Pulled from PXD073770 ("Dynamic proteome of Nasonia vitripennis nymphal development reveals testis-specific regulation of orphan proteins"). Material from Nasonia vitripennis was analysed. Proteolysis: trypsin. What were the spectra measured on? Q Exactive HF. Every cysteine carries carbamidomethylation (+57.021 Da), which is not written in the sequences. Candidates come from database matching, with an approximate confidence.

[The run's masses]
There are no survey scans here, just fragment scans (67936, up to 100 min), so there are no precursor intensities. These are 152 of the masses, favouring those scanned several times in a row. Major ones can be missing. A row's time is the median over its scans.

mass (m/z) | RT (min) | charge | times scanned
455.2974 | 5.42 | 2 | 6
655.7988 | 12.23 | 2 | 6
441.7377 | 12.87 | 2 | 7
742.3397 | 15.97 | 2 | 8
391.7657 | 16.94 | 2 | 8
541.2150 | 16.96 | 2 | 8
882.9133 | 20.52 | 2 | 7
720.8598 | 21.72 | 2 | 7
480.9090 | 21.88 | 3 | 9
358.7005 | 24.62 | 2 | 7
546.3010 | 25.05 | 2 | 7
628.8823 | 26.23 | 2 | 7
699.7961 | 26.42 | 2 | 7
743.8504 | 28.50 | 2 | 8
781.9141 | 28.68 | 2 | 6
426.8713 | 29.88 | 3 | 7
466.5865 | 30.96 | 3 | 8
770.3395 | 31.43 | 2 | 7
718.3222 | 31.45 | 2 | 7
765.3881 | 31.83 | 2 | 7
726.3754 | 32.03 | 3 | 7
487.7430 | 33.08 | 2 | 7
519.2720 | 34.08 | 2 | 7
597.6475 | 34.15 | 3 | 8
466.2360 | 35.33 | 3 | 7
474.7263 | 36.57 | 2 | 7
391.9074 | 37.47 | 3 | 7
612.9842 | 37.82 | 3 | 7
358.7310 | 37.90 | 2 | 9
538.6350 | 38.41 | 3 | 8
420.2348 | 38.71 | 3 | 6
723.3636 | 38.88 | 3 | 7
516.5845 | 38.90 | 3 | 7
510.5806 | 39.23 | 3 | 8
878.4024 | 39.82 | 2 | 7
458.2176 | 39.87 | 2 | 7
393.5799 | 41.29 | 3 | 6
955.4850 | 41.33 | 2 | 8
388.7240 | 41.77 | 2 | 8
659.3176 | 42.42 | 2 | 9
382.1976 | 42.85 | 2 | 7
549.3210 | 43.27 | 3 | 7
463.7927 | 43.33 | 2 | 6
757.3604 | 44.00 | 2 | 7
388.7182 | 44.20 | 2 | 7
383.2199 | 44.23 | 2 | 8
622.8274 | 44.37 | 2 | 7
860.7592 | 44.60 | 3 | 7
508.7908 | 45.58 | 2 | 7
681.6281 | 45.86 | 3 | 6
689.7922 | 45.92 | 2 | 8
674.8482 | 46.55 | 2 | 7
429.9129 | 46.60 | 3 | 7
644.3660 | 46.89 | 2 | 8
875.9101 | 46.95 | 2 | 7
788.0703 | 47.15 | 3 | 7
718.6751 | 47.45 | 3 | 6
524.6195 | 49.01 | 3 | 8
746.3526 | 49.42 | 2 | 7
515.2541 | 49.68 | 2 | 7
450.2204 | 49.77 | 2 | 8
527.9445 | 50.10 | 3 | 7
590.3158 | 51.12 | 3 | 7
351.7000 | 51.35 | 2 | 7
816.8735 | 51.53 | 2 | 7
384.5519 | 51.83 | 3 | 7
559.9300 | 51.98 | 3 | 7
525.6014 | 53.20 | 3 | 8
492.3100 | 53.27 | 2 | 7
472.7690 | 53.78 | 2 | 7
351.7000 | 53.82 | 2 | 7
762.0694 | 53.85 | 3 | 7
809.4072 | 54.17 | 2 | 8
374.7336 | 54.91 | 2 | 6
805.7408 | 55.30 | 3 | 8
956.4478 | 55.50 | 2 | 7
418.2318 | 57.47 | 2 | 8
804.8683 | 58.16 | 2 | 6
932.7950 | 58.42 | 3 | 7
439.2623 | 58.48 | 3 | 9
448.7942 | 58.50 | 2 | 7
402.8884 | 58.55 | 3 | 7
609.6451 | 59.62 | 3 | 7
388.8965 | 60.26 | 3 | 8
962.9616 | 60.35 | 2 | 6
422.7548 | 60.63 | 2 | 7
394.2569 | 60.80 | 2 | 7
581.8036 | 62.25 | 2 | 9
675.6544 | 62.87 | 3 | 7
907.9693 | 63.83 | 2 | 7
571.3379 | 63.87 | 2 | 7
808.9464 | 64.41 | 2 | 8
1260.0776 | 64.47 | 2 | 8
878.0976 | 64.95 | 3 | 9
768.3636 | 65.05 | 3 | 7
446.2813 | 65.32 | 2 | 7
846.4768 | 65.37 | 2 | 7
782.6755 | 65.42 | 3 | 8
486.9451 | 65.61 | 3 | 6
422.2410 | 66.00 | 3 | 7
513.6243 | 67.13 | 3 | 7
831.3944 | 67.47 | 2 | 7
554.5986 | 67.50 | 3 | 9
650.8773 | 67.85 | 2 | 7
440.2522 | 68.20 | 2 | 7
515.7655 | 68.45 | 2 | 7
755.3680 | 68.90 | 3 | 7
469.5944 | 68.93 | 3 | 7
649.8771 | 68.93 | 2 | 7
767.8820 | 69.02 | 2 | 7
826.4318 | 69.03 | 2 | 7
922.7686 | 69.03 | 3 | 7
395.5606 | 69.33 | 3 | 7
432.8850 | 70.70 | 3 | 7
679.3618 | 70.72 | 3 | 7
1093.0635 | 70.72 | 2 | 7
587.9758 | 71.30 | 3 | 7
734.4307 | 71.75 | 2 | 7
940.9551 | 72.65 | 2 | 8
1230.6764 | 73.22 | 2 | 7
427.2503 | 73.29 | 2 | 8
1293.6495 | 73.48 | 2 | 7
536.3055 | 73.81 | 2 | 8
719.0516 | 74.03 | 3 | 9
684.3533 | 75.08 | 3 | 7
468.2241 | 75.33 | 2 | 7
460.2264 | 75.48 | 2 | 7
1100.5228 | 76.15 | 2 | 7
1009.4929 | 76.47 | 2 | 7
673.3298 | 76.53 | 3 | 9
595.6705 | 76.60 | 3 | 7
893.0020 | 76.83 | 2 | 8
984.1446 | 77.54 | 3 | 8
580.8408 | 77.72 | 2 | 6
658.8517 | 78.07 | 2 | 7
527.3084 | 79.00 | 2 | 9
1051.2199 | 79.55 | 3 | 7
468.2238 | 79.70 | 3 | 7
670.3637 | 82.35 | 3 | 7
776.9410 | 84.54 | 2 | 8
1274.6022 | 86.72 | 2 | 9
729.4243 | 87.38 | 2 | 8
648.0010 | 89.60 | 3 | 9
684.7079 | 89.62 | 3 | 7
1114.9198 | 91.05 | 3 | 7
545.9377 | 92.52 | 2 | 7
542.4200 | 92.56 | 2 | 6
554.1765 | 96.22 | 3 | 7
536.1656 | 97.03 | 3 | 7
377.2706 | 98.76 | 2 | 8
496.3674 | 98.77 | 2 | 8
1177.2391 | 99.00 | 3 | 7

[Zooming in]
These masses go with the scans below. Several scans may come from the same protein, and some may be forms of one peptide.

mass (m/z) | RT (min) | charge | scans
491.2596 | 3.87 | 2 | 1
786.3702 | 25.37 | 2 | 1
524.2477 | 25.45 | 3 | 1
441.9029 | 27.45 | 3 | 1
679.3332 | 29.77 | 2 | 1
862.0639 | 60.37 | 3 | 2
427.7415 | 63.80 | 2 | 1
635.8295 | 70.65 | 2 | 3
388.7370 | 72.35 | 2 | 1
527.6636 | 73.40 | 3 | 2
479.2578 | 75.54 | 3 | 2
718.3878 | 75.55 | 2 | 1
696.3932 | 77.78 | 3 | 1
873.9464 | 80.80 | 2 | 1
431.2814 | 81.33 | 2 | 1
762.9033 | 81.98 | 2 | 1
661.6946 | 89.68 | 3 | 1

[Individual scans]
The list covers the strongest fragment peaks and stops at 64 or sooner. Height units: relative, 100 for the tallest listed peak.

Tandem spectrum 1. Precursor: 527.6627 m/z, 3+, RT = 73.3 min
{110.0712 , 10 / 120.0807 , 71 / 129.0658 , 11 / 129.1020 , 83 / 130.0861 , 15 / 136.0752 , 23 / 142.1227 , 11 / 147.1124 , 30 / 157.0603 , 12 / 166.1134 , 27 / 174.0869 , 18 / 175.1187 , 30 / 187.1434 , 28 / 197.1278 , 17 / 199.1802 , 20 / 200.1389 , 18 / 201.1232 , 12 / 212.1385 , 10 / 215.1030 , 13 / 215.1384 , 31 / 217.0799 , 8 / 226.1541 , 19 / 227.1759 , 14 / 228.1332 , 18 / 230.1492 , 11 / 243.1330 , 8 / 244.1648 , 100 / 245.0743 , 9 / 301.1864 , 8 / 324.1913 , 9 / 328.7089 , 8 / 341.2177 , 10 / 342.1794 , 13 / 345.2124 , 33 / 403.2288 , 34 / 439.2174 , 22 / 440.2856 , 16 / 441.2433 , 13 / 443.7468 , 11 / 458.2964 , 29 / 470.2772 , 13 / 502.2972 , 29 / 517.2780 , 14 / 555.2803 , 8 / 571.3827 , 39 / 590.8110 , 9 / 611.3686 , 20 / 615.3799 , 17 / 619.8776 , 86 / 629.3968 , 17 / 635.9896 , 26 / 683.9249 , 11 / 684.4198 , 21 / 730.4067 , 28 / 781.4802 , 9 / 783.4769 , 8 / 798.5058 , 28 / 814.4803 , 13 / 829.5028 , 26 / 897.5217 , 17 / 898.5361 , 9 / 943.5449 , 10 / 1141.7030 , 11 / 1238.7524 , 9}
What each peak is: [(147.1124, "y1"), (244.1648, "y2"), (345.2124, "y3"), (458.2964, "y4"), (571.3827, "y5"), (798.5058, "y7"), (1141.7030, "y10"), (1238.7524, "y11"), (619.8776, "y11^2+"), (683.9249, "y12^2+"), (215.1384, "b2"), (440.2856, "b4"), (783.4769, "b7"), (897.5217, "b8"), (129.1020, "y1-18"), (130.0861, "y1-17"), (226.1541, "y2-18"), (781.4802, "y7-17"), (611.3686, "y11-17^2+"), (197.1278, "b2-18"), (187.1434, "a2"), (199.1802, "int. LI-28"), (200.1389, "int. NL-28"), (212.1385, "int. TK-18"), (227.1759, "int. LI"), (228.1332, "int. NL"), (230.1492, "int. TK"), (341.2177, "int. NLI"), (342.1794, "int. PPF"), (470.2772, "int. KPPF"), (120.0807, "immonium F")]
Best hit: ITKPPFVNLIITPK (confidence 99%)
From: Putative odorant binding protein 50 (OBP50, G8B1Q5)

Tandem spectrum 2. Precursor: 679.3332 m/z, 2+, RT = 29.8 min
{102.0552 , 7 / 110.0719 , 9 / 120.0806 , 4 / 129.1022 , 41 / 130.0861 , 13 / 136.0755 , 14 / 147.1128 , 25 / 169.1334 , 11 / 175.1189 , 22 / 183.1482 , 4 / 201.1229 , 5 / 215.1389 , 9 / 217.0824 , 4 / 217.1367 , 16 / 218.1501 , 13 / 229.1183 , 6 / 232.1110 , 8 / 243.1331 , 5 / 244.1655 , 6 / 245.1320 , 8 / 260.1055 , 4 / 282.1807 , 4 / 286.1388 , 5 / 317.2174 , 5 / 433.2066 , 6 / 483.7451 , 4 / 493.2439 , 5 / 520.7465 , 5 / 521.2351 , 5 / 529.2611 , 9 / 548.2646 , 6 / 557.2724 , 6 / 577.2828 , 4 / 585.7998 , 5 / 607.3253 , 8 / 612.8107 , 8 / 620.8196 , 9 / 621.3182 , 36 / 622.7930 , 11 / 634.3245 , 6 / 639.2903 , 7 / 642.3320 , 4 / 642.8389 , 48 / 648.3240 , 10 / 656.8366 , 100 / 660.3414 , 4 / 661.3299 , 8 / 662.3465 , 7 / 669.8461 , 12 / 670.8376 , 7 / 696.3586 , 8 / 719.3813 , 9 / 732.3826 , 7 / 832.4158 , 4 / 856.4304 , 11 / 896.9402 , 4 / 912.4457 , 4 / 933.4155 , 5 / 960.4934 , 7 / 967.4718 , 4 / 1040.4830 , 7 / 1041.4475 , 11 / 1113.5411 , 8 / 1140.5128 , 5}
What each peak is: [(147.1128, "y1"), (218.1501, "y2"), (317.2174, "y3"), (719.3813, "y6"), (856.4304, "y7"), (1113.5411, "y9"), (557.2724, "y9^2+"), (622.7930, "y10^2+"), (245.1320, "b2"), (639.2903, "b5"), (1041.4475, "b8"), (521.2351, "b8^2+"), (1140.5128, "b9"), (129.1022, "y1-18"), (130.0861, "y1-17"), (201.1229, "y2-17"), (967.4718, "y8-17"), (483.7451, "y8-18^2+"), (548.2646, "y9-18^2+"), (217.1367, "a2"), (102.0552, "immonium E"), (110.0719, "immonium H")]
Best hit: LMEQHCLEVAK (confidence 99%)
From: Ebony (100679908, A0A7M7GEG5)

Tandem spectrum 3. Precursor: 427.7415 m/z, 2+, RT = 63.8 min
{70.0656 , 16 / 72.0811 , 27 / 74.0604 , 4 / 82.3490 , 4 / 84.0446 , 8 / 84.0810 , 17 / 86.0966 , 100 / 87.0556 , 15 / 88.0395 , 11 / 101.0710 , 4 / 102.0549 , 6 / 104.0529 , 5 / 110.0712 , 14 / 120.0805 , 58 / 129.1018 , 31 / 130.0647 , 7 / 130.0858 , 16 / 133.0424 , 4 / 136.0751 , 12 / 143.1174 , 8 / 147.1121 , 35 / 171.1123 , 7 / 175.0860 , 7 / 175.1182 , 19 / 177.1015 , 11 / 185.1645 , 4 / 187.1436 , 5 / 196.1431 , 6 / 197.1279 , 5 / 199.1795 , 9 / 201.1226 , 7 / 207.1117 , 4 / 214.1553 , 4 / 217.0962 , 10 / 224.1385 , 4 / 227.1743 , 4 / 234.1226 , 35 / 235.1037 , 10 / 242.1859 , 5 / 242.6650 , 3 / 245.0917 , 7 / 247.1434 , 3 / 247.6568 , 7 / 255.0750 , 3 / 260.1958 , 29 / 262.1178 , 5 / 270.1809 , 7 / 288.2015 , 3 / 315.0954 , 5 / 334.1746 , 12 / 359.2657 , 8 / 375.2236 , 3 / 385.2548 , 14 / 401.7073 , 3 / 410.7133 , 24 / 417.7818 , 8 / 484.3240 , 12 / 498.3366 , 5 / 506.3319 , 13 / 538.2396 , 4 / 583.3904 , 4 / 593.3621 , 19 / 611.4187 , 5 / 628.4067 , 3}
What each peak is: [(147.1121, "y1"), (260.1958, "y2"), (359.2657, "y3"), (506.3319, "y4"), (593.3621, "y5"), (262.1178, "b2"), (129.1018, "y1-18"), (130.0858, "y1-17"), (242.1859, "y2-18"), (245.0917, "b2-17"), (87.0556, "a1"), (234.1226, "a2"), (247.1434, "int. FV"), (334.1746, "int. SFV"), (72.0811, "immonium V"), (84.0810, "immonium K-17"), (86.0966, "immonium L/I"), (120.0805, "immonium F")]
Best hit: NFSFVLK (confidence 99%)
From: Ebony (100679908, A0A7M7GEG5)

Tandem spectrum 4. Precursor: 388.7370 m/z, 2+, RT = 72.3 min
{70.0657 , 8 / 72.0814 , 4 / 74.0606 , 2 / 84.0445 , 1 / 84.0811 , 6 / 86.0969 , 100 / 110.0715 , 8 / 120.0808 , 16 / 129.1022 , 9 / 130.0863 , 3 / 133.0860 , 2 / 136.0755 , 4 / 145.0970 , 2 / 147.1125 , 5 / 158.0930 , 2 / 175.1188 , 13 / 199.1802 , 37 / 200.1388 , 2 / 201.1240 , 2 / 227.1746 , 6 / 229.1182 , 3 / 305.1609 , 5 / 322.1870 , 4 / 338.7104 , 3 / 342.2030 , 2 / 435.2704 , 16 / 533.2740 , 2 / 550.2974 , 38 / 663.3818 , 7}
What each peak is: [(147.1125, "y1"), (663.3818, "y6"), (201.1240, "b2"), (129.1022, "y1-18"), (130.0863, "y1-17"), (84.0811, "immonium K-17"), (86.0969, "immonium L/I")]
Best hit: LSGMKIK (confidence 40%)
From: DNA repair protein complementing XP-C cells homolog (A0A7M7H916), if the peptide is right

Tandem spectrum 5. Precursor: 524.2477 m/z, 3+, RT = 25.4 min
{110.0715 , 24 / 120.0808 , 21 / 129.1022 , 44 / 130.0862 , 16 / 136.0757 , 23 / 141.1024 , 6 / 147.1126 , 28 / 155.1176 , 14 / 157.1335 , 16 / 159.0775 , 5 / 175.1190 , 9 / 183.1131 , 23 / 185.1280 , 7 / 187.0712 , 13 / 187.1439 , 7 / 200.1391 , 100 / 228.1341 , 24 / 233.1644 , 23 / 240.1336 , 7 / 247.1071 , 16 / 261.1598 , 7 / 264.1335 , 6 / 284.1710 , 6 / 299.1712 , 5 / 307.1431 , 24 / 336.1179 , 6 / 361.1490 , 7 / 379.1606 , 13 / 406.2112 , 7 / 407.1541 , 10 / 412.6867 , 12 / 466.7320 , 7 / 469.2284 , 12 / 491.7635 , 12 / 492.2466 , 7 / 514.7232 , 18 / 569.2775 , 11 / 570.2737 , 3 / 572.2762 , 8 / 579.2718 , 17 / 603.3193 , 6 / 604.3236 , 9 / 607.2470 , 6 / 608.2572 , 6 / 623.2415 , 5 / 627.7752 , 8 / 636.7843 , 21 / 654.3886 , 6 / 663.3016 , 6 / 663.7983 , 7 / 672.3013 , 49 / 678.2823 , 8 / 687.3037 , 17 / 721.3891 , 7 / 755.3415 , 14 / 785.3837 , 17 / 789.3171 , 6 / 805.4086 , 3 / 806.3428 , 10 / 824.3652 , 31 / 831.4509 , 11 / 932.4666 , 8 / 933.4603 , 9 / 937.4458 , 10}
What each peak is: [(147.1126, "y1"), (284.1710, "y2"), (572.2762, "y5"), (687.3037, "y6"), (824.3652, "y7"), (412.6867, "y7^2+"), (937.4458, "y8"), (469.2284, "y8^2+"), (579.2718, "y10^2+"), (636.7843, "y11^2+"), (672.3013, "y12^2+"), (228.1341, "b2"), (299.1712, "b3"), (129.1022, "y1-18"), (130.0862, "y1-17"), (627.7752, "y11-18^2+"), (663.3016, "y12-18^2+"), (200.1391, "a2"), (157.1335, "int. LA-28"), (159.0775, "int. AD-28"), (185.1280, "int. LA"), (187.0712, "int. AD"), (336.1179, "int. DGY"), (407.1541, "int. ADGY"), (110.0715, "immonium H"), (136.0757, "immonium Y"), (663.7983, "y12-18^2+ isotope")]
Best hit: NLADGYIHDSNSHK (confidence 99%)
From: Ebony (100679908, A0A7M7GEG5)

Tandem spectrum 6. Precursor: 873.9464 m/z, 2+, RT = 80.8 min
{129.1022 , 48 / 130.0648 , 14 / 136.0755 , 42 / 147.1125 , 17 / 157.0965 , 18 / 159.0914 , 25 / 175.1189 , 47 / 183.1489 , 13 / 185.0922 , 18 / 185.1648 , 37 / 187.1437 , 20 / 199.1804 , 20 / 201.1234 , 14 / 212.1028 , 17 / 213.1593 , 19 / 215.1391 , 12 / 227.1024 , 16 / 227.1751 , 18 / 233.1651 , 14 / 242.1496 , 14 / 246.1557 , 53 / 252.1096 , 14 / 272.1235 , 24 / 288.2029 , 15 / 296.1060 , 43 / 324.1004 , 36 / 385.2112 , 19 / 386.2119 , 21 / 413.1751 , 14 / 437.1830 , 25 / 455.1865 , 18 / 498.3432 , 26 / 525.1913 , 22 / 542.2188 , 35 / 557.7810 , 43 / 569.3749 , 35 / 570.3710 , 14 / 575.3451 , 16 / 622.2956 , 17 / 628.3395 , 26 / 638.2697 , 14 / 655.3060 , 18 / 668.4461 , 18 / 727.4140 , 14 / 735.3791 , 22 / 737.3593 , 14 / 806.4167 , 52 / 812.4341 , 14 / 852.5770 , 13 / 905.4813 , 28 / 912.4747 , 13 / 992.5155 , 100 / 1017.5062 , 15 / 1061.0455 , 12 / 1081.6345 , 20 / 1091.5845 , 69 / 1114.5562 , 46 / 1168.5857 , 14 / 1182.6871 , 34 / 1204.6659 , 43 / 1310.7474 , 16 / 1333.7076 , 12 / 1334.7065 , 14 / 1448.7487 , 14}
What each peak is: [(175.1189, "y1"), (246.1557, "y2"), (622.2956, "y5"), (735.3791, "y6"), (806.4167, "y7"), (905.4813, "y8"), (992.5155, "y9"), (1091.5845, "y10"), (1204.6659, "y11"), (1333.7076, "y12"), (185.0922, "b2"), (413.1751, "b4"), (542.2188, "b5"), (655.3060, "b6"), (525.1913, "b5-17"), (638.2697, "b6-17"), (157.0965, "a2"), (455.1865, "int. PNNE"), (1334.7065, "y12 isotope")]
Best hit: SPNNELVSVALNFDAR picked at isotope +1 (confidence 99%)
From: Ebony (100679908, A0A7M7GEG5)

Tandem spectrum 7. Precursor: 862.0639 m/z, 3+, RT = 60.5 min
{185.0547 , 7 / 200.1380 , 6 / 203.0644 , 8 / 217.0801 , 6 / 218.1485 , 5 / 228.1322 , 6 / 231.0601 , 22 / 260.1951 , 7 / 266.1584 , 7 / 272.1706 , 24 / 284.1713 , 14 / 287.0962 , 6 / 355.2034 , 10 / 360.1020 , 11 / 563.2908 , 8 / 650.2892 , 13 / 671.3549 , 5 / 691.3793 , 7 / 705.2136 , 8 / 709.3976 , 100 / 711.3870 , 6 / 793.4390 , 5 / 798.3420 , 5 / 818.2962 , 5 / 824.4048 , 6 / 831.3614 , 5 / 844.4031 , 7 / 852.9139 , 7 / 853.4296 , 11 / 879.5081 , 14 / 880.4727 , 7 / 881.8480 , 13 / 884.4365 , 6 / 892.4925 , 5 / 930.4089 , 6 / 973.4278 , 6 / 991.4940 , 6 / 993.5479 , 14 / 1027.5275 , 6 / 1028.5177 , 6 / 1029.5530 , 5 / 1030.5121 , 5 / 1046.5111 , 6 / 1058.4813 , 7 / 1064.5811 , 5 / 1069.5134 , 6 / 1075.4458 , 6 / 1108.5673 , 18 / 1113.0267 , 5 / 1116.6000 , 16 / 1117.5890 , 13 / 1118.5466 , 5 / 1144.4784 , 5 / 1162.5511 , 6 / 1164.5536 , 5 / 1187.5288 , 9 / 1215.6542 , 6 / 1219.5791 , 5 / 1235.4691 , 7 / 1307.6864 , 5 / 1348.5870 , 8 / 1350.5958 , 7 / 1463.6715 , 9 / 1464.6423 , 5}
What each peak is: [(284.1713, "y2"), (709.3976, "y6"), (355.2034, "y6^2+"), (879.5081, "y8"), (993.5479, "y9"), (1108.5673, "y10"), (1069.5134, "y18^2+"), (1113.0267, "y19^2+"), (231.0601, "b2"), (360.1020, "b3"), (705.2136, "b6"), (818.2962, "b7"), (1075.4458, "b9"), (1235.4691, "b10"), (881.8480, "b15^2+"), (266.1584, "y2-18"), (691.3793, "y6-18"), (203.0644, "a2"), (200.1380, "int. NI-28"), (217.0801, "int. ES"), (228.1322, "int. NI"), (287.0962, "int. DNG"), (563.2908, "int. PTNIH")]
Best hit: DDESEELKECLQDNGLPTNIHK (confidence 99%)
From: Putative odorant binding protein 50 (OBP50, G8B1Q5)

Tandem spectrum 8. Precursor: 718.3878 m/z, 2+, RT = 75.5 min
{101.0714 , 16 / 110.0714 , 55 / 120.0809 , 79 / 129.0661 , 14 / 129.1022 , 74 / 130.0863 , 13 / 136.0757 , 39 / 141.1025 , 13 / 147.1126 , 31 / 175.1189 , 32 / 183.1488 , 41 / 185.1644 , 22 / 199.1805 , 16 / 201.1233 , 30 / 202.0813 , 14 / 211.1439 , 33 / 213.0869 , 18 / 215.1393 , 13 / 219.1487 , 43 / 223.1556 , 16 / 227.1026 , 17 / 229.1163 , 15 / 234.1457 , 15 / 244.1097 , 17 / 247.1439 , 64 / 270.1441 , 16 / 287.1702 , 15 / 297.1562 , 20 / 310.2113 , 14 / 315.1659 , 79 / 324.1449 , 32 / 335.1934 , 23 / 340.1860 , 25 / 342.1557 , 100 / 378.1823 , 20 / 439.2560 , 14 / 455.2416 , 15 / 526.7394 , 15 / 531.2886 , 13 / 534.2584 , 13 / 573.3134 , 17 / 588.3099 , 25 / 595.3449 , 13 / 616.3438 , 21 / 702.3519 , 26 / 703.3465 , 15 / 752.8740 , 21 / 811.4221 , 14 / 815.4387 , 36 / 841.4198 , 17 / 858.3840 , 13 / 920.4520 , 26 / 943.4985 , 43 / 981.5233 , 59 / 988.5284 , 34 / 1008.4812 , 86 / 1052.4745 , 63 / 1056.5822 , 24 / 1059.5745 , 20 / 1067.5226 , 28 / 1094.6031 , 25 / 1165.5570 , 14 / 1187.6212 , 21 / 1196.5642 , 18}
What each peak is: [(147.1126, "y1"), (234.1457, "y2"), (335.1934, "y3"), (595.3449, "y5"), (811.4221, "y7"), (981.5233, "y9"), (1094.6031, "y10"), (616.3438, "y11^2+"), (342.1557, "b3"), (455.2416, "b4"), (841.4198, "b8"), (129.1022, "y1-18"), (130.0863, "y1-17"), (324.1449, "b3-18"), (110.0714, "immonium H"), (120.0809, "immonium F")]
Best hit: GFHIGITDFITSK (confidence 90%)
From: Ebony (100679908, A0A7M7GEG5)
Looks chimeric with: VFMLQLENNGLR, 2+, precursor 717.38. Ions: y1 175.1189, b2 247.1439, b3 378.1823, y5 573.3134, y6 702.3519, y7 815.4387, y8 943.4985, y9 1056.5822, y10 1187.6212

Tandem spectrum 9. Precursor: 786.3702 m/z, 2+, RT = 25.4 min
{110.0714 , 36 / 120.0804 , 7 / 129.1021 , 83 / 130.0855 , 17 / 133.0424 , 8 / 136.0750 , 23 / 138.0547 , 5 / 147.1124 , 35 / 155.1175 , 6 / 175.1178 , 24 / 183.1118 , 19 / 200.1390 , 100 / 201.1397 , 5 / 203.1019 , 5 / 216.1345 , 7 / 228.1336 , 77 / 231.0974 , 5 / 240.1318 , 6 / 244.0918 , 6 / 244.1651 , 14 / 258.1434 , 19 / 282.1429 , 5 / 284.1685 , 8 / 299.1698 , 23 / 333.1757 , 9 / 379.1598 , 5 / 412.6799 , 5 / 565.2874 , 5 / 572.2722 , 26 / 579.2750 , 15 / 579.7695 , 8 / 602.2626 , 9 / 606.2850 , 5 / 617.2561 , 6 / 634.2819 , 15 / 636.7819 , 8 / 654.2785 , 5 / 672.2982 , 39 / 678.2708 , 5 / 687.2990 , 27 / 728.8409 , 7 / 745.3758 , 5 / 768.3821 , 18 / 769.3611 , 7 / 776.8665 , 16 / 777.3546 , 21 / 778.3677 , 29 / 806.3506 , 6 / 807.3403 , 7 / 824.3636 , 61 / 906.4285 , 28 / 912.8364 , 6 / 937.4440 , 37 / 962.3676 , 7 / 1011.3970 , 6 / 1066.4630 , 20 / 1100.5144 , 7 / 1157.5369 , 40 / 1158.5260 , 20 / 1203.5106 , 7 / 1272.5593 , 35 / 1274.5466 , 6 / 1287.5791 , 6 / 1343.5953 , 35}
What each peak is: [(147.1124, "y1"), (284.1685, "y2"), (572.2722, "y5"), (687.2990, "y6"), (824.3636, "y7"), (412.6799, "y7^2+"), (937.4440, "y8"), (1100.5144, "y9"), (1157.5369, "y10"), (579.2750, "y10^2+"), (1272.5593, "y11"), (636.7819, "y11^2+"), (1343.5953, "y12"), (672.2982, "y12^2+"), (728.8409, "y13^2+"), (228.1336, "b2"), (299.1698, "b3"), (634.2819, "b6"), (129.1021, "y1-18"), (130.0855, "y1-17"), (806.3506, "y7-18"), (807.3403, "y7-17"), (282.1429, "b3-17"), (617.2561, "b6-17"), (200.1390, "a2"), (606.2850, "a6"), (776.8665, "precursor-18^2+"), (777.3546, "precursor-17^2+"), (244.0918, "int. ADG"), (110.0714, "immonium H"), (136.0750, "immonium Y")]
Best hit: NLADGYIHDSNSHK picked at isotope +1 (confidence 99%)
From: Ebony (100679908, A0A7M7GEG5)

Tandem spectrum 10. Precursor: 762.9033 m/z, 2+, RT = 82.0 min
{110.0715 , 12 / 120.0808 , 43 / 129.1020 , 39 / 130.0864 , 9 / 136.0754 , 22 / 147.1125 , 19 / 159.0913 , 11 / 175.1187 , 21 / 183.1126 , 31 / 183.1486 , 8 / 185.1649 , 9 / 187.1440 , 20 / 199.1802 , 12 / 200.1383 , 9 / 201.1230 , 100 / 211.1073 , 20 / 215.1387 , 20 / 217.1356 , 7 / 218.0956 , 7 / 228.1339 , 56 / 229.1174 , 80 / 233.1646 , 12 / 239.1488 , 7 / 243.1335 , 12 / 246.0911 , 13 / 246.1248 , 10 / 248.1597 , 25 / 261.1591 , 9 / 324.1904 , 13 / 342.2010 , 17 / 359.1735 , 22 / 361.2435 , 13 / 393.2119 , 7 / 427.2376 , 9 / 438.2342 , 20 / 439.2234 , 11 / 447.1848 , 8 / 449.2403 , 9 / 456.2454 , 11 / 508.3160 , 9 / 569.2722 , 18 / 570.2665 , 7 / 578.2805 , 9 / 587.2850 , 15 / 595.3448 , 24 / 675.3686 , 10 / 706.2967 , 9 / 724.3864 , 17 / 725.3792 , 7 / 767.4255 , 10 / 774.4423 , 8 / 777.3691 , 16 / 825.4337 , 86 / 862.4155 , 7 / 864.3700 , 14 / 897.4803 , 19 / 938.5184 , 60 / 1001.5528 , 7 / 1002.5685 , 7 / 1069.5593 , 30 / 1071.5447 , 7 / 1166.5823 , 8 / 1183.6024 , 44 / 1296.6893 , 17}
What each peak is: [(147.1125, "y1"), (248.1597, "y2"), (361.2435, "y3"), (508.3160, "y4"), (595.3448, "y5"), (724.3864, "y6"), (825.4337, "y7"), (938.5184, "y8"), (1069.5593, "y9"), (1183.6024, "y10"), (1296.6893, "y11"), (229.1174, "b2"), (342.2010, "b3"), (456.2454, "b4"), (587.2850, "b5"), (129.1020, "y1-18"), (130.0864, "y1-17"), (1166.5823, "y10-17"), (211.1073, "b2-18"), (324.1904, "b3-18"), (438.2342, "b4-18"), (569.2722, "b5-18"), (201.1230, "a2"), (187.1440, "int. IT-28"), (200.1383, "int. IN-28"), (215.1387, "int. IT"), (218.0956, "int. NM-28"), (228.1339, "int. IN"), (233.1646, "int. FI-28"), (246.0911, "int. NM"), (261.1591, "int. FI"), (359.1735, "int. INM"), (449.2403, "int. SFIT"), (120.0808, "immonium F")]
Best hit: EVINMITESFITK (confidence 99%)
From: Ebony (100679908, A0A7M7GEG5)

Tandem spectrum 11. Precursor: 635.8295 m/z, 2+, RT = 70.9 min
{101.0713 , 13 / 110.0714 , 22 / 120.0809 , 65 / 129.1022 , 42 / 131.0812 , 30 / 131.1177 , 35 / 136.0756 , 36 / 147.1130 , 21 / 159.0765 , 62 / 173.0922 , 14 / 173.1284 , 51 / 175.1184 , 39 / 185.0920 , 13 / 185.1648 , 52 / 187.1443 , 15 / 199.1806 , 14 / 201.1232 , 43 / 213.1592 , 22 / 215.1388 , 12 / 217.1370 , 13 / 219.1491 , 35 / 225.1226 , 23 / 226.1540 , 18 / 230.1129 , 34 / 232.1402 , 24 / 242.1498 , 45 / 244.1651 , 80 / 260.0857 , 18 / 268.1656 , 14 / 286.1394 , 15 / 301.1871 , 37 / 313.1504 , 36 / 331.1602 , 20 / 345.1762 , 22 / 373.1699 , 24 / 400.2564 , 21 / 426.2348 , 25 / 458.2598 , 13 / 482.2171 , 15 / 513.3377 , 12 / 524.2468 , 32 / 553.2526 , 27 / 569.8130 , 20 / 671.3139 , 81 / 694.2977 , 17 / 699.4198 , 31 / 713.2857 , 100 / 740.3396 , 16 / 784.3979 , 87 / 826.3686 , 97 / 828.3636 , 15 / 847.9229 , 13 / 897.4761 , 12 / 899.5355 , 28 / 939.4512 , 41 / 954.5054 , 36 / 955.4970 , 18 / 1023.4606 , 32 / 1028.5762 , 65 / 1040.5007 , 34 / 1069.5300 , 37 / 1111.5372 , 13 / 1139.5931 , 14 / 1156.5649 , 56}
What each peak is: [(175.1184, "y1"), (232.1402, "y2"), (524.2468, "y4"), (671.3139, "y5"), (784.3979, "y6"), (897.4761, "y7"), (954.5054, "y8"), (1069.5300, "y9"), (1156.5649, "y10"), (201.1232, "b2"), (373.1699, "b4"), (173.1284, "a2"), (345.1762, "a4"), (260.0857, "int. SDG"), (286.1394, "int. DGL"), (120.0809, "immonium F"), (136.0756, "immonium Y")]
Best hit: ISDGLLFYEGR picked at isotope +1 (confidence 99%)
From: Ebony (100679908, A0A7M7GEG5)

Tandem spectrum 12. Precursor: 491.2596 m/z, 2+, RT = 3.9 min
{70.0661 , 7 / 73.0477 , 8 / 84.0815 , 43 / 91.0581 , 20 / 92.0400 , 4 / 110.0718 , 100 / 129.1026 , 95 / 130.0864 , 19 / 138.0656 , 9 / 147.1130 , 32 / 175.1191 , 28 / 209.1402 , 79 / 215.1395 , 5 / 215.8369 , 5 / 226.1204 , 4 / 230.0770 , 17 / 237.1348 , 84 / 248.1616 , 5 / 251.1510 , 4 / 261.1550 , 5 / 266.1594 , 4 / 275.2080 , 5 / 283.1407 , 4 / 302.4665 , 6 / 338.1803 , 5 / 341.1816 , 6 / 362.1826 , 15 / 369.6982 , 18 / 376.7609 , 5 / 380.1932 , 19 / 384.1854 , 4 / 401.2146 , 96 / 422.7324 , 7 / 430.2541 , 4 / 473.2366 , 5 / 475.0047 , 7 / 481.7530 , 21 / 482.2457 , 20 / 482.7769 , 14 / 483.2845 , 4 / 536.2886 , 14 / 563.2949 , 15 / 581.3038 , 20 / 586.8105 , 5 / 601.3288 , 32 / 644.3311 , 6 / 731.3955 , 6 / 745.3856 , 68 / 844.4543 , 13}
What each peak is: [(175.1191, "y1"), (401.2146, "y3"), (644.3311, "y5"), (745.3856, "y6"), (844.4543, "y7"), (422.7324, "y7^2+"), (237.1348, "b2"), (338.1803, "b3"), (581.3038, "b5"), (384.1854, "y3-17"), (563.2949, "b5-18"), (209.1402, "a2"), (341.1816, "int. KDP"), (70.0661, "immonium P"), (84.0815, "immonium K-17"), (110.0718, "immonium H")]
Best hit: HVTKDPER (confidence 99%)
From: Ebony (100679908, A0A7M7GEG5)

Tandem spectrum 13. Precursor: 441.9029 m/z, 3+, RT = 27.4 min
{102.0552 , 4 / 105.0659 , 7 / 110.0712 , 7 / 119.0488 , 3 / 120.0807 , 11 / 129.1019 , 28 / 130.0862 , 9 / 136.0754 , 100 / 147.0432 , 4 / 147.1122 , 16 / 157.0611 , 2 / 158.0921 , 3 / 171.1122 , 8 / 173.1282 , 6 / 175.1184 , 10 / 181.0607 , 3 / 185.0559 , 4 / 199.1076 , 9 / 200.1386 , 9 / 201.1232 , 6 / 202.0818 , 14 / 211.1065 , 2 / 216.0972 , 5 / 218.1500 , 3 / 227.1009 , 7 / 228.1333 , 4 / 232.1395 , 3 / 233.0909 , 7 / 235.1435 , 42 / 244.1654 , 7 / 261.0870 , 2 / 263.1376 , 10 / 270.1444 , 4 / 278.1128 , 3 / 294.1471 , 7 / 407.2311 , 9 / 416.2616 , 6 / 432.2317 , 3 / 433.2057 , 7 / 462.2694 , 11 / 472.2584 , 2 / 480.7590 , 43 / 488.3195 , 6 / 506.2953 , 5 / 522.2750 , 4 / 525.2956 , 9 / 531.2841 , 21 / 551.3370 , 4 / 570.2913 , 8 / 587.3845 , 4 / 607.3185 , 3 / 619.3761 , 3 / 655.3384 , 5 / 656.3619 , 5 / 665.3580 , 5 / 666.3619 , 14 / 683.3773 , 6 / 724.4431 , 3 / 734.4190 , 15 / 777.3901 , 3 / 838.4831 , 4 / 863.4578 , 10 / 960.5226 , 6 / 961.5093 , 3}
What each peak is: [(147.1122, "y1"), (218.1500, "y2"), (462.2694, "y4"), (734.4190, "y7"), (863.4578, "y8"), (432.2317, "y8^2+"), (960.5226, "y9"), (480.7590, "y9^2+"), (531.2841, "y10^2+"), (263.1376, "b2"), (129.1019, "y1-18"), (130.0862, "y1-17"), (200.1386, "y2-18"), (201.1232, "y2-17"), (522.2750, "y10-18^2+"), (235.1435, "a2"), (171.1122, "int. TP-28"), (199.1076, "int. TP"), (227.1009, "int. PE"), (102.0552, "immonium E"), (120.0807, "immonium F"), (136.0754, "immonium Y")]
Best hit: YVTPEGSKPFAK (confidence 99%)
From: Ebony (100679908, A0A7M7GEG5)
Looks chimeric with: YNPNNHVLTVR, 3+, precursor 442.90. Ions: y1 175.1184, b2 278.1128, y4 488.3195, y5 587.3845, y6 724.4431, y7 838.4831

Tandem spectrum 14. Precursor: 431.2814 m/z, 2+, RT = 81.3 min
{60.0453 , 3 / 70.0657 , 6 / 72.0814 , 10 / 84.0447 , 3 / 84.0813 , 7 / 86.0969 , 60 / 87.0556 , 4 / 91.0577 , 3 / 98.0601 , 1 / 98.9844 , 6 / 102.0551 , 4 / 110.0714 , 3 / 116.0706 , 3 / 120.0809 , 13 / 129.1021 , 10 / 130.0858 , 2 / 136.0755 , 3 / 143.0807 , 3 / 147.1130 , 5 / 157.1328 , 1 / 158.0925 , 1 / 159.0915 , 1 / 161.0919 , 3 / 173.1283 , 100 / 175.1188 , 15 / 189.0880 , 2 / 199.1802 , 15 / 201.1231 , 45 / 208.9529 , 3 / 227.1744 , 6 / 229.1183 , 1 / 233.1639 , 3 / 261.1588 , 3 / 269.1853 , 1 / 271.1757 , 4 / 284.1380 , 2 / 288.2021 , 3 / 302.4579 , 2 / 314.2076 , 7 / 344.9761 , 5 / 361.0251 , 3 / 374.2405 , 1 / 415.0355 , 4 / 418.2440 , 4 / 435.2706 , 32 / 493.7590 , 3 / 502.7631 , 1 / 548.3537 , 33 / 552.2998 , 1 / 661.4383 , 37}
What each peak is: [(175.1188, "y1"), (288.2021, "y2"), (435.2706, "y3"), (548.3537, "y4"), (661.4383, "y5"), (201.1231, "b2"), (314.2076, "b3"), (158.0925, "y1-17"), (271.1757, "y2-17"), (418.2440, "y3-17"), (60.0453, "a1"), (173.1283, "a2"), (199.1802, "int. LL-28"), (227.1744, "int. LL"), (233.1639, "int. IF-28"), (261.1588, "int. IF"), (374.2405, "int. LIF"), (86.0969, "immonium L/I"), (120.0809, "immonium F")]
Best hit: SLLIFLR (confidence 99%)
From: Ebony (100679908, A0A7M7GEG5)

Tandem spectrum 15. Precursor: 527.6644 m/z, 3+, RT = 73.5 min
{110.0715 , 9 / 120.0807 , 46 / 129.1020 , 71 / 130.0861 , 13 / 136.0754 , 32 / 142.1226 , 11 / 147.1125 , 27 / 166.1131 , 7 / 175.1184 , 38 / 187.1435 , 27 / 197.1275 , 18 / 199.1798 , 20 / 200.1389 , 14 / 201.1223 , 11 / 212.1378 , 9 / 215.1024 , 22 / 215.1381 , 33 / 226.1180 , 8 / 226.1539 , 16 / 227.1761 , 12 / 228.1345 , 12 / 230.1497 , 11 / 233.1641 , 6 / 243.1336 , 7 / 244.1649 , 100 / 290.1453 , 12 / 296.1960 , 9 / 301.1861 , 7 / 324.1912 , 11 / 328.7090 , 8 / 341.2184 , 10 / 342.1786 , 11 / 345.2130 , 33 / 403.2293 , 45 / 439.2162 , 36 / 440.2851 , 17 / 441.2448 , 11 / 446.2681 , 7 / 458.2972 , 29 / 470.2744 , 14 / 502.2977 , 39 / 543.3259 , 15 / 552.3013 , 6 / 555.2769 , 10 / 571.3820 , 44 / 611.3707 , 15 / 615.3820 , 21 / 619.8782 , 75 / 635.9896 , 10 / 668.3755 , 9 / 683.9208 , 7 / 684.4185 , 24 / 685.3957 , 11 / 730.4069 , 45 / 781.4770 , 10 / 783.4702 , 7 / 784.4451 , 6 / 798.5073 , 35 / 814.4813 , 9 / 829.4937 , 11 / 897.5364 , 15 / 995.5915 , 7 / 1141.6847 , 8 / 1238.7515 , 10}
Same precursor as scan 1 and at about the same time. The peaks in common include that scan's y3, y4, y5, y7, y10, y11, y11^2+ and y12^2+.
What each peak is: [(147.1125, "y1"), (244.1649, "y2"), (345.2130, "y3"), (458.2972, "y4"), (571.3820, "y5"), (798.5073, "y7"), (1141.6847, "y10"), (1238.7515, "y11"), (619.8782, "y11^2+"), (683.9208, "y12^2+"), (215.1381, "b2"), (440.2851, "b4"), (783.4702, "b7"), (129.1020, "y1-18"), (130.0861, "y1-17"), (226.1539, "y2-18"), (781.4770, "y7-17"), (611.3707, "y11-17^2+"), (197.1275, "b2-18"), (212.1378, "b4-17^2+"), (187.1435, "a2"), (199.1798, "int. LI-28"), (200.1389, "int. NL-28"), (227.1761, "int. LI"), (228.1345, "int. NL"), (230.1497, "int. TK"), (341.2184, "int. NLI"), (342.1786, "int. PPF"), (470.2744, "int. KPPF"), (668.3755, "int. PPFVNL"), (120.0807, "immonium F")]
Best hit: ITKPPFVNLIITPK (confidence 99%)
From: Putative odorant binding protein 50 (OBP50, G8B1Q5)

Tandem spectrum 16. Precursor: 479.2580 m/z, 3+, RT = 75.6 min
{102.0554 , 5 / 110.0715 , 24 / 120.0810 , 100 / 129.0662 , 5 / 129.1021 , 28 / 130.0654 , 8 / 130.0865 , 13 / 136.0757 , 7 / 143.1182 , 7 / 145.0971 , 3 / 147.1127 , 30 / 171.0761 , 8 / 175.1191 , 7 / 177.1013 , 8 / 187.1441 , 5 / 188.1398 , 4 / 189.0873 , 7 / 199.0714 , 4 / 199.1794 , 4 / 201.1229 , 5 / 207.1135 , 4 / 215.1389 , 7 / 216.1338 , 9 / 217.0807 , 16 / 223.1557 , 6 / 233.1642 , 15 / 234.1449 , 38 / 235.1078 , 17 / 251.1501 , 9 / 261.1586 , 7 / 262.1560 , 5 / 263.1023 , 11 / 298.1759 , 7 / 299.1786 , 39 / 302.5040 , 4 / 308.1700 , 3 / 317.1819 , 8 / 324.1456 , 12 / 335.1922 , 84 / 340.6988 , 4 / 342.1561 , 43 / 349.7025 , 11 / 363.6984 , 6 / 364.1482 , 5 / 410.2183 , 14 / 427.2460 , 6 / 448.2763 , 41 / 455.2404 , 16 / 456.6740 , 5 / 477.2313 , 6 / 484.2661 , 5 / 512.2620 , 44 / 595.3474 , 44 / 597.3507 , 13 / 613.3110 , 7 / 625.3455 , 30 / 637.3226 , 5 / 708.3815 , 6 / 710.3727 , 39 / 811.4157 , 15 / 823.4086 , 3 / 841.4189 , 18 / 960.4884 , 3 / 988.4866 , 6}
The same neutral mass as scan 8, in a different charge state and at about the same time. Recurring here: scan 8's b3, b4, b8, y1, y2, y3, y5 and y7.
What each peak is: [(147.1127, "y1"), (234.1449, "y2"), (335.1922, "y3"), (448.2763, "y4"), (595.3474, "y5"), (298.1759, "y5^2+"), (710.3727, "y6"), (811.4157, "y7"), (342.1561, "b3"), (455.2404, "b4"), (512.2620, "b5"), (625.3455, "b6"), (363.6984, "b7^2+"), (841.4189, "b8"), (988.4866, "b9"), (129.1021, "y1-18"), (130.0865, "y1-17"), (216.1338, "y2-18"), (317.1819, "y3-18"), (324.1456, "b3-18"), (708.3815, "b7-18"), (823.4086, "b8-18"), (177.1013, "a2"), (427.2460, "a4"), (484.2661, "a5"), (597.3507, "a6"), (960.4884, "a9"), (171.0761, "int. TS-18"), (187.1441, "int. IT-28"), (189.0873, "int. TS"), (199.0714, "int. TD-18"), (215.1389, "int. IT"), (217.0807, "int. TD"), (223.1557, "int. HI-28"), (233.1642, "int. FI-28"), (235.1078, "int. DF-28"), (251.1501, "int. HI"), (261.1586, "int. FI"), (263.1023, "int. DF"), (308.1700, "int. HIG"), (364.1482, "int. TDF"), (477.2313, "int. ITDF"), (110.0715, "immonium H"), (120.0810, "immonium F")]
Best hit: GFHIGITDFITSK (confidence 99%)
From: Ebony (100679908, A0A7M7GEG5)

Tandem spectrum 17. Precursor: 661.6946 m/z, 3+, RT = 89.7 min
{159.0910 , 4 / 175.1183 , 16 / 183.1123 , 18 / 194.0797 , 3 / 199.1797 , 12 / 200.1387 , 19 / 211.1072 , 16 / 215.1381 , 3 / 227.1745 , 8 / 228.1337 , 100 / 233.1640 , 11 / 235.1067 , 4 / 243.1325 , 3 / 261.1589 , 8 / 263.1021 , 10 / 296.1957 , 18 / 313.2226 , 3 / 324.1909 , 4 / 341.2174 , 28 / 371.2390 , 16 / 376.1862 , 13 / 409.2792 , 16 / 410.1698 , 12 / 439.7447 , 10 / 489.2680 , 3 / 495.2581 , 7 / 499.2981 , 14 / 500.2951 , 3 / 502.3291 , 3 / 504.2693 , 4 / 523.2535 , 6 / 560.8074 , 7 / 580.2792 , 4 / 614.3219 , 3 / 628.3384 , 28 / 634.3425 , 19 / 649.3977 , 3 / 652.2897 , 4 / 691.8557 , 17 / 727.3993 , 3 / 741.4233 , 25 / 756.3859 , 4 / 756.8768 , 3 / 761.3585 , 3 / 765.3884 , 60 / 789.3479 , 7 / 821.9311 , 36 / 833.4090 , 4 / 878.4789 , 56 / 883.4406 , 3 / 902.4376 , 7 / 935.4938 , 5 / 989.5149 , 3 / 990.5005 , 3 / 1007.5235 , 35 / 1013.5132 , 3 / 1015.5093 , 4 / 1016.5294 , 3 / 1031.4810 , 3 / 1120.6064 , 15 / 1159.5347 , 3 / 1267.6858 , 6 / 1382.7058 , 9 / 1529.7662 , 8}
What each peak is: [(175.1183, "y1"), (371.2390, "y3"), (499.2981, "y4"), (628.3384, "y5"), (741.4233, "y6"), (878.4789, "y7"), (439.7447, "y7^2+"), (1007.5235, "y8"), (504.2693, "y8^2+"), (1120.6064, "y9"), (560.8074, "y9^2+"), (1267.6858, "y10"), (634.3425, "y10^2+"), (1382.7058, "y11"), (691.8557, "y11^2+"), (1529.7662, "y12"), (765.3884, "y12^2+"), (821.9311, "y13^2+"), (935.4938, "y15^2+"), (228.1337, "b2"), (341.2174, "b3"), (989.5149, "y8-18"), (990.5005, "y8-17"), (495.2581, "y8-18^2+"), (756.3859, "y12-18^2+"), (756.8768, "y12-17^2+"), (211.1072, "b2-17"), (324.1909, "b3-17"), (200.1387, "a2"), (313.2226, "a3"), (199.1797, "int. II-28"), (215.1381, "int. LE-28"), (227.1745, "int. II"), (233.1640, "int. IF-28"), (235.1067, "int. FD-28"), (243.1325, "int. LE"), (261.1589, "int. IF"), (263.1021, "int. FD"), (376.1862, "int. IFD"), (410.1698, "int. FDF"), (489.2680, "int. IIFD"), (523.2535, "int. IFDF")]
Best hit: LNIIFDFLEHIEQPVR (confidence 99%)
From: Ebony (100679908, A0A7M7GEG5)

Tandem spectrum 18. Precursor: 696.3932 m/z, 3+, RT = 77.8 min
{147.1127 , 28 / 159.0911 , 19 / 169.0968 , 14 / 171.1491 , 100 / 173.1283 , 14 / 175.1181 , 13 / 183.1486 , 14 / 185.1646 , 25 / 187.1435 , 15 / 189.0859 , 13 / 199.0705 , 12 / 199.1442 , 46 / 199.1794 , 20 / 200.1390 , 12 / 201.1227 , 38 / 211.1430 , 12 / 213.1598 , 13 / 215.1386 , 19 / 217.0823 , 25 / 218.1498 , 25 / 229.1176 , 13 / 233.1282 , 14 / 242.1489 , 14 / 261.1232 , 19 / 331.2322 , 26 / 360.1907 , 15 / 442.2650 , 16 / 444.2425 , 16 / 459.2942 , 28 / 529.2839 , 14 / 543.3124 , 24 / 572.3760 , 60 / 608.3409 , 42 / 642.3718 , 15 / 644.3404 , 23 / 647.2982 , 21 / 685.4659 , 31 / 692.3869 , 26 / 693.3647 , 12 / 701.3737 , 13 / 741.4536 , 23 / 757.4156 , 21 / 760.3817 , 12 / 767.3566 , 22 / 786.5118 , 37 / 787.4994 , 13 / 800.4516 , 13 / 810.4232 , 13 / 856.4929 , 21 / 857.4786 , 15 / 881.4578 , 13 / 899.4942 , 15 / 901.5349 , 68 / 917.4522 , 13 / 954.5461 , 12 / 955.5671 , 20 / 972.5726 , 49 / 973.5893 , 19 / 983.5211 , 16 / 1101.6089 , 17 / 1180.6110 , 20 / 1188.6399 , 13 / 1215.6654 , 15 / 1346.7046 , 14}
What each peak is: [(147.1127, "y1"), (218.1498, "y2"), (331.2322, "y3"), (459.2942, "y4"), (572.3760, "y5"), (685.4659, "y6"), (786.5118, "y7"), (901.5349, "y8"), (972.5726, "y9"), (1101.6089, "y10"), (1188.6399, "y11"), (1346.7046, "y13"), (199.1442, "b2"), (642.3718, "b6"), (741.4536, "b7"), (200.1390, "y2-18"), (201.1227, "y2-17"), (442.2650, "y4-17"), (954.5461, "y9-18"), (171.1491, "a2"), (185.1646, "int. LV-28"), (187.1435, "int. TL-28"), (189.0859, "int. SE-28"), (199.0705, "int. SE-18"), (213.1598, "int. LV"), (215.1386, "int. TL"), (217.0823, "int. SE"), (242.1489, "int. LQ"), (444.2425, "int. SDKL")]
Best hit: VVSDKLVSASEADTLLQLAK (confidence 99%)
From: Fe2OG dioxygenase domain-containing protein (100121467, A0A7M7GA62)

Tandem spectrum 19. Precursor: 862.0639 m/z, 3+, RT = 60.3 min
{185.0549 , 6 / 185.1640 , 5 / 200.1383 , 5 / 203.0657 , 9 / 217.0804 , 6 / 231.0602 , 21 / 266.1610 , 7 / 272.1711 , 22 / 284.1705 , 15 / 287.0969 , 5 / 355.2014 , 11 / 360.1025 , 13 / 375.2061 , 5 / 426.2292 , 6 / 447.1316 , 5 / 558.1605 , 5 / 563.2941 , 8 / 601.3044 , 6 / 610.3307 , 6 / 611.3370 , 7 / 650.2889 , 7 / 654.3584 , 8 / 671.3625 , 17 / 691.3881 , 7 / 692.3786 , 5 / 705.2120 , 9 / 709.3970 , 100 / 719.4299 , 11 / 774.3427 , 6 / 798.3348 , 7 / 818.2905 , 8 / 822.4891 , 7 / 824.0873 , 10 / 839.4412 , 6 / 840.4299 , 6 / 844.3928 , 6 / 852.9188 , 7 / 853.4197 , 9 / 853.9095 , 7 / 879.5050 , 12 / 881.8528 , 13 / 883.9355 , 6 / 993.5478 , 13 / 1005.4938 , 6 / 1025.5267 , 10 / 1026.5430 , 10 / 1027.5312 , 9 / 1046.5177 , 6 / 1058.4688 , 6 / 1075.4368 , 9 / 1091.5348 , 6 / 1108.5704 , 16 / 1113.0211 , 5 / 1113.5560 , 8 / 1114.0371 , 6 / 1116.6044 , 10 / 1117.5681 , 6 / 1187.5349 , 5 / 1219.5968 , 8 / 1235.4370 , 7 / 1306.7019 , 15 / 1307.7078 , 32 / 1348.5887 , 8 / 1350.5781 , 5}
Same precursor as scan 7 and at about the same time. Shared peaks include scan 7's b9, b15^2+, y2, y6, y6^2+, y8, y9 and y10.
What each peak is: [(284.1705, "y2"), (709.3970, "y6"), (355.2014, "y6^2+"), (879.5050, "y8"), (993.5478, "y9"), (1108.5704, "y10"), (883.9355, "y15^2+"), (231.0602, "b2"), (360.1025, "b3"), (447.1316, "b4"), (705.2120, "b6"), (1075.4368, "b9"), (881.8528, "b15^2+"), (266.1610, "y2-18"), (691.3881, "y6-18"), (1091.5348, "y10-17"), (1219.5968, "y11-17"), (558.1605, "b5-18"), (203.0657, "a2"), (217.0804, "int. ES"), (287.0969, "int. DNG"), (563.2941, "int. PTNIH")]
Best hit: DDESEELKECLQDNGLPTNIHK (confidence 99%)
From: Putative odorant binding protein 50 (OBP50, G8B1Q5)

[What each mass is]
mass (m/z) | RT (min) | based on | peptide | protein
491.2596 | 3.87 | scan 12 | HVTKDPER | Ebony (A0A7M7GEG5)
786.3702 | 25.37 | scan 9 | NLADGYIHDSNSHK picked at isotope +1 | Ebony (A0A7M7GEG5)
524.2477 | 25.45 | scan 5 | NLADGYIHDSNSHK | Ebony (A0A7M7GEG5)
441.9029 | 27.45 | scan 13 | YVTPEGSKPFAK | Ebony (A0A7M7GEG5)
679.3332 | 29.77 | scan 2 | LMEQHCLEVAK | Ebony (A0A7M7GEG5)
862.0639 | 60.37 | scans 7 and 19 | DDESEELKECLQDNGLPTNIHK | OBP50
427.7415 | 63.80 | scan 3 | NFSFVLK | Ebony (A0A7M7GEG5)
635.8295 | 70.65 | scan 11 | ISDGLLFYEGR picked at isotope +1 | Ebony (A0A7M7GEG5)
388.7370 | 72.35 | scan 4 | LSGMKIK (only a guess) | DNA repair protein complementing XP-C cells homolog (A0A7M7H916), if the peptide is right
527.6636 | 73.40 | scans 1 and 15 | ITKPPFVNLIITPK | OBP50
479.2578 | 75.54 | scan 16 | GFHIGITDFITSK | Ebony (A0A7M7GEG5)
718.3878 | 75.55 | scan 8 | GFHIGITDFITSK | Ebony (A0A7M7GEG5)
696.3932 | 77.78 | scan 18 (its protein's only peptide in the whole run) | VVSDKLVSASEADTLLQLAK | Fe2OG dioxygenase domain-containing protein (A0A7M7GA62) (rests on one peptide)
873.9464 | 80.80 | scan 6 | SPNNELVSVALNFDAR picked at isotope +1 | Ebony (A0A7M7GEG5)
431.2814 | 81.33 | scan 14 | SLLIFLR | Ebony (A0A7M7GEG5)
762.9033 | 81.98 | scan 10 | EVINMITESFITK | Ebony (A0A7M7GEG5)
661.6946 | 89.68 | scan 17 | LNIIFDFLEHIEQPVR | Ebony (A0A7M7GEG5)

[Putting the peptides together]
- Scans 1, 7, 15 and 19: 2 peptides of Putative odorant binding protein 50 (OBP50, G8B1Q5). These scans cover residues 23-44 and 126-139 of its 146 residues.
- Scans 2, 3, 5, 6, 8, 9, 10, 11, 12, 13, 14, 16 and 17: 11 peptides of Ebony (100679908, A0A7M7GEG5). These scans cover residues 243-250, 272-278, 383-396, 420-430, 604-616, 654-666, 697-719, 730-745, 779-789 and 826-837 of its 855 residues.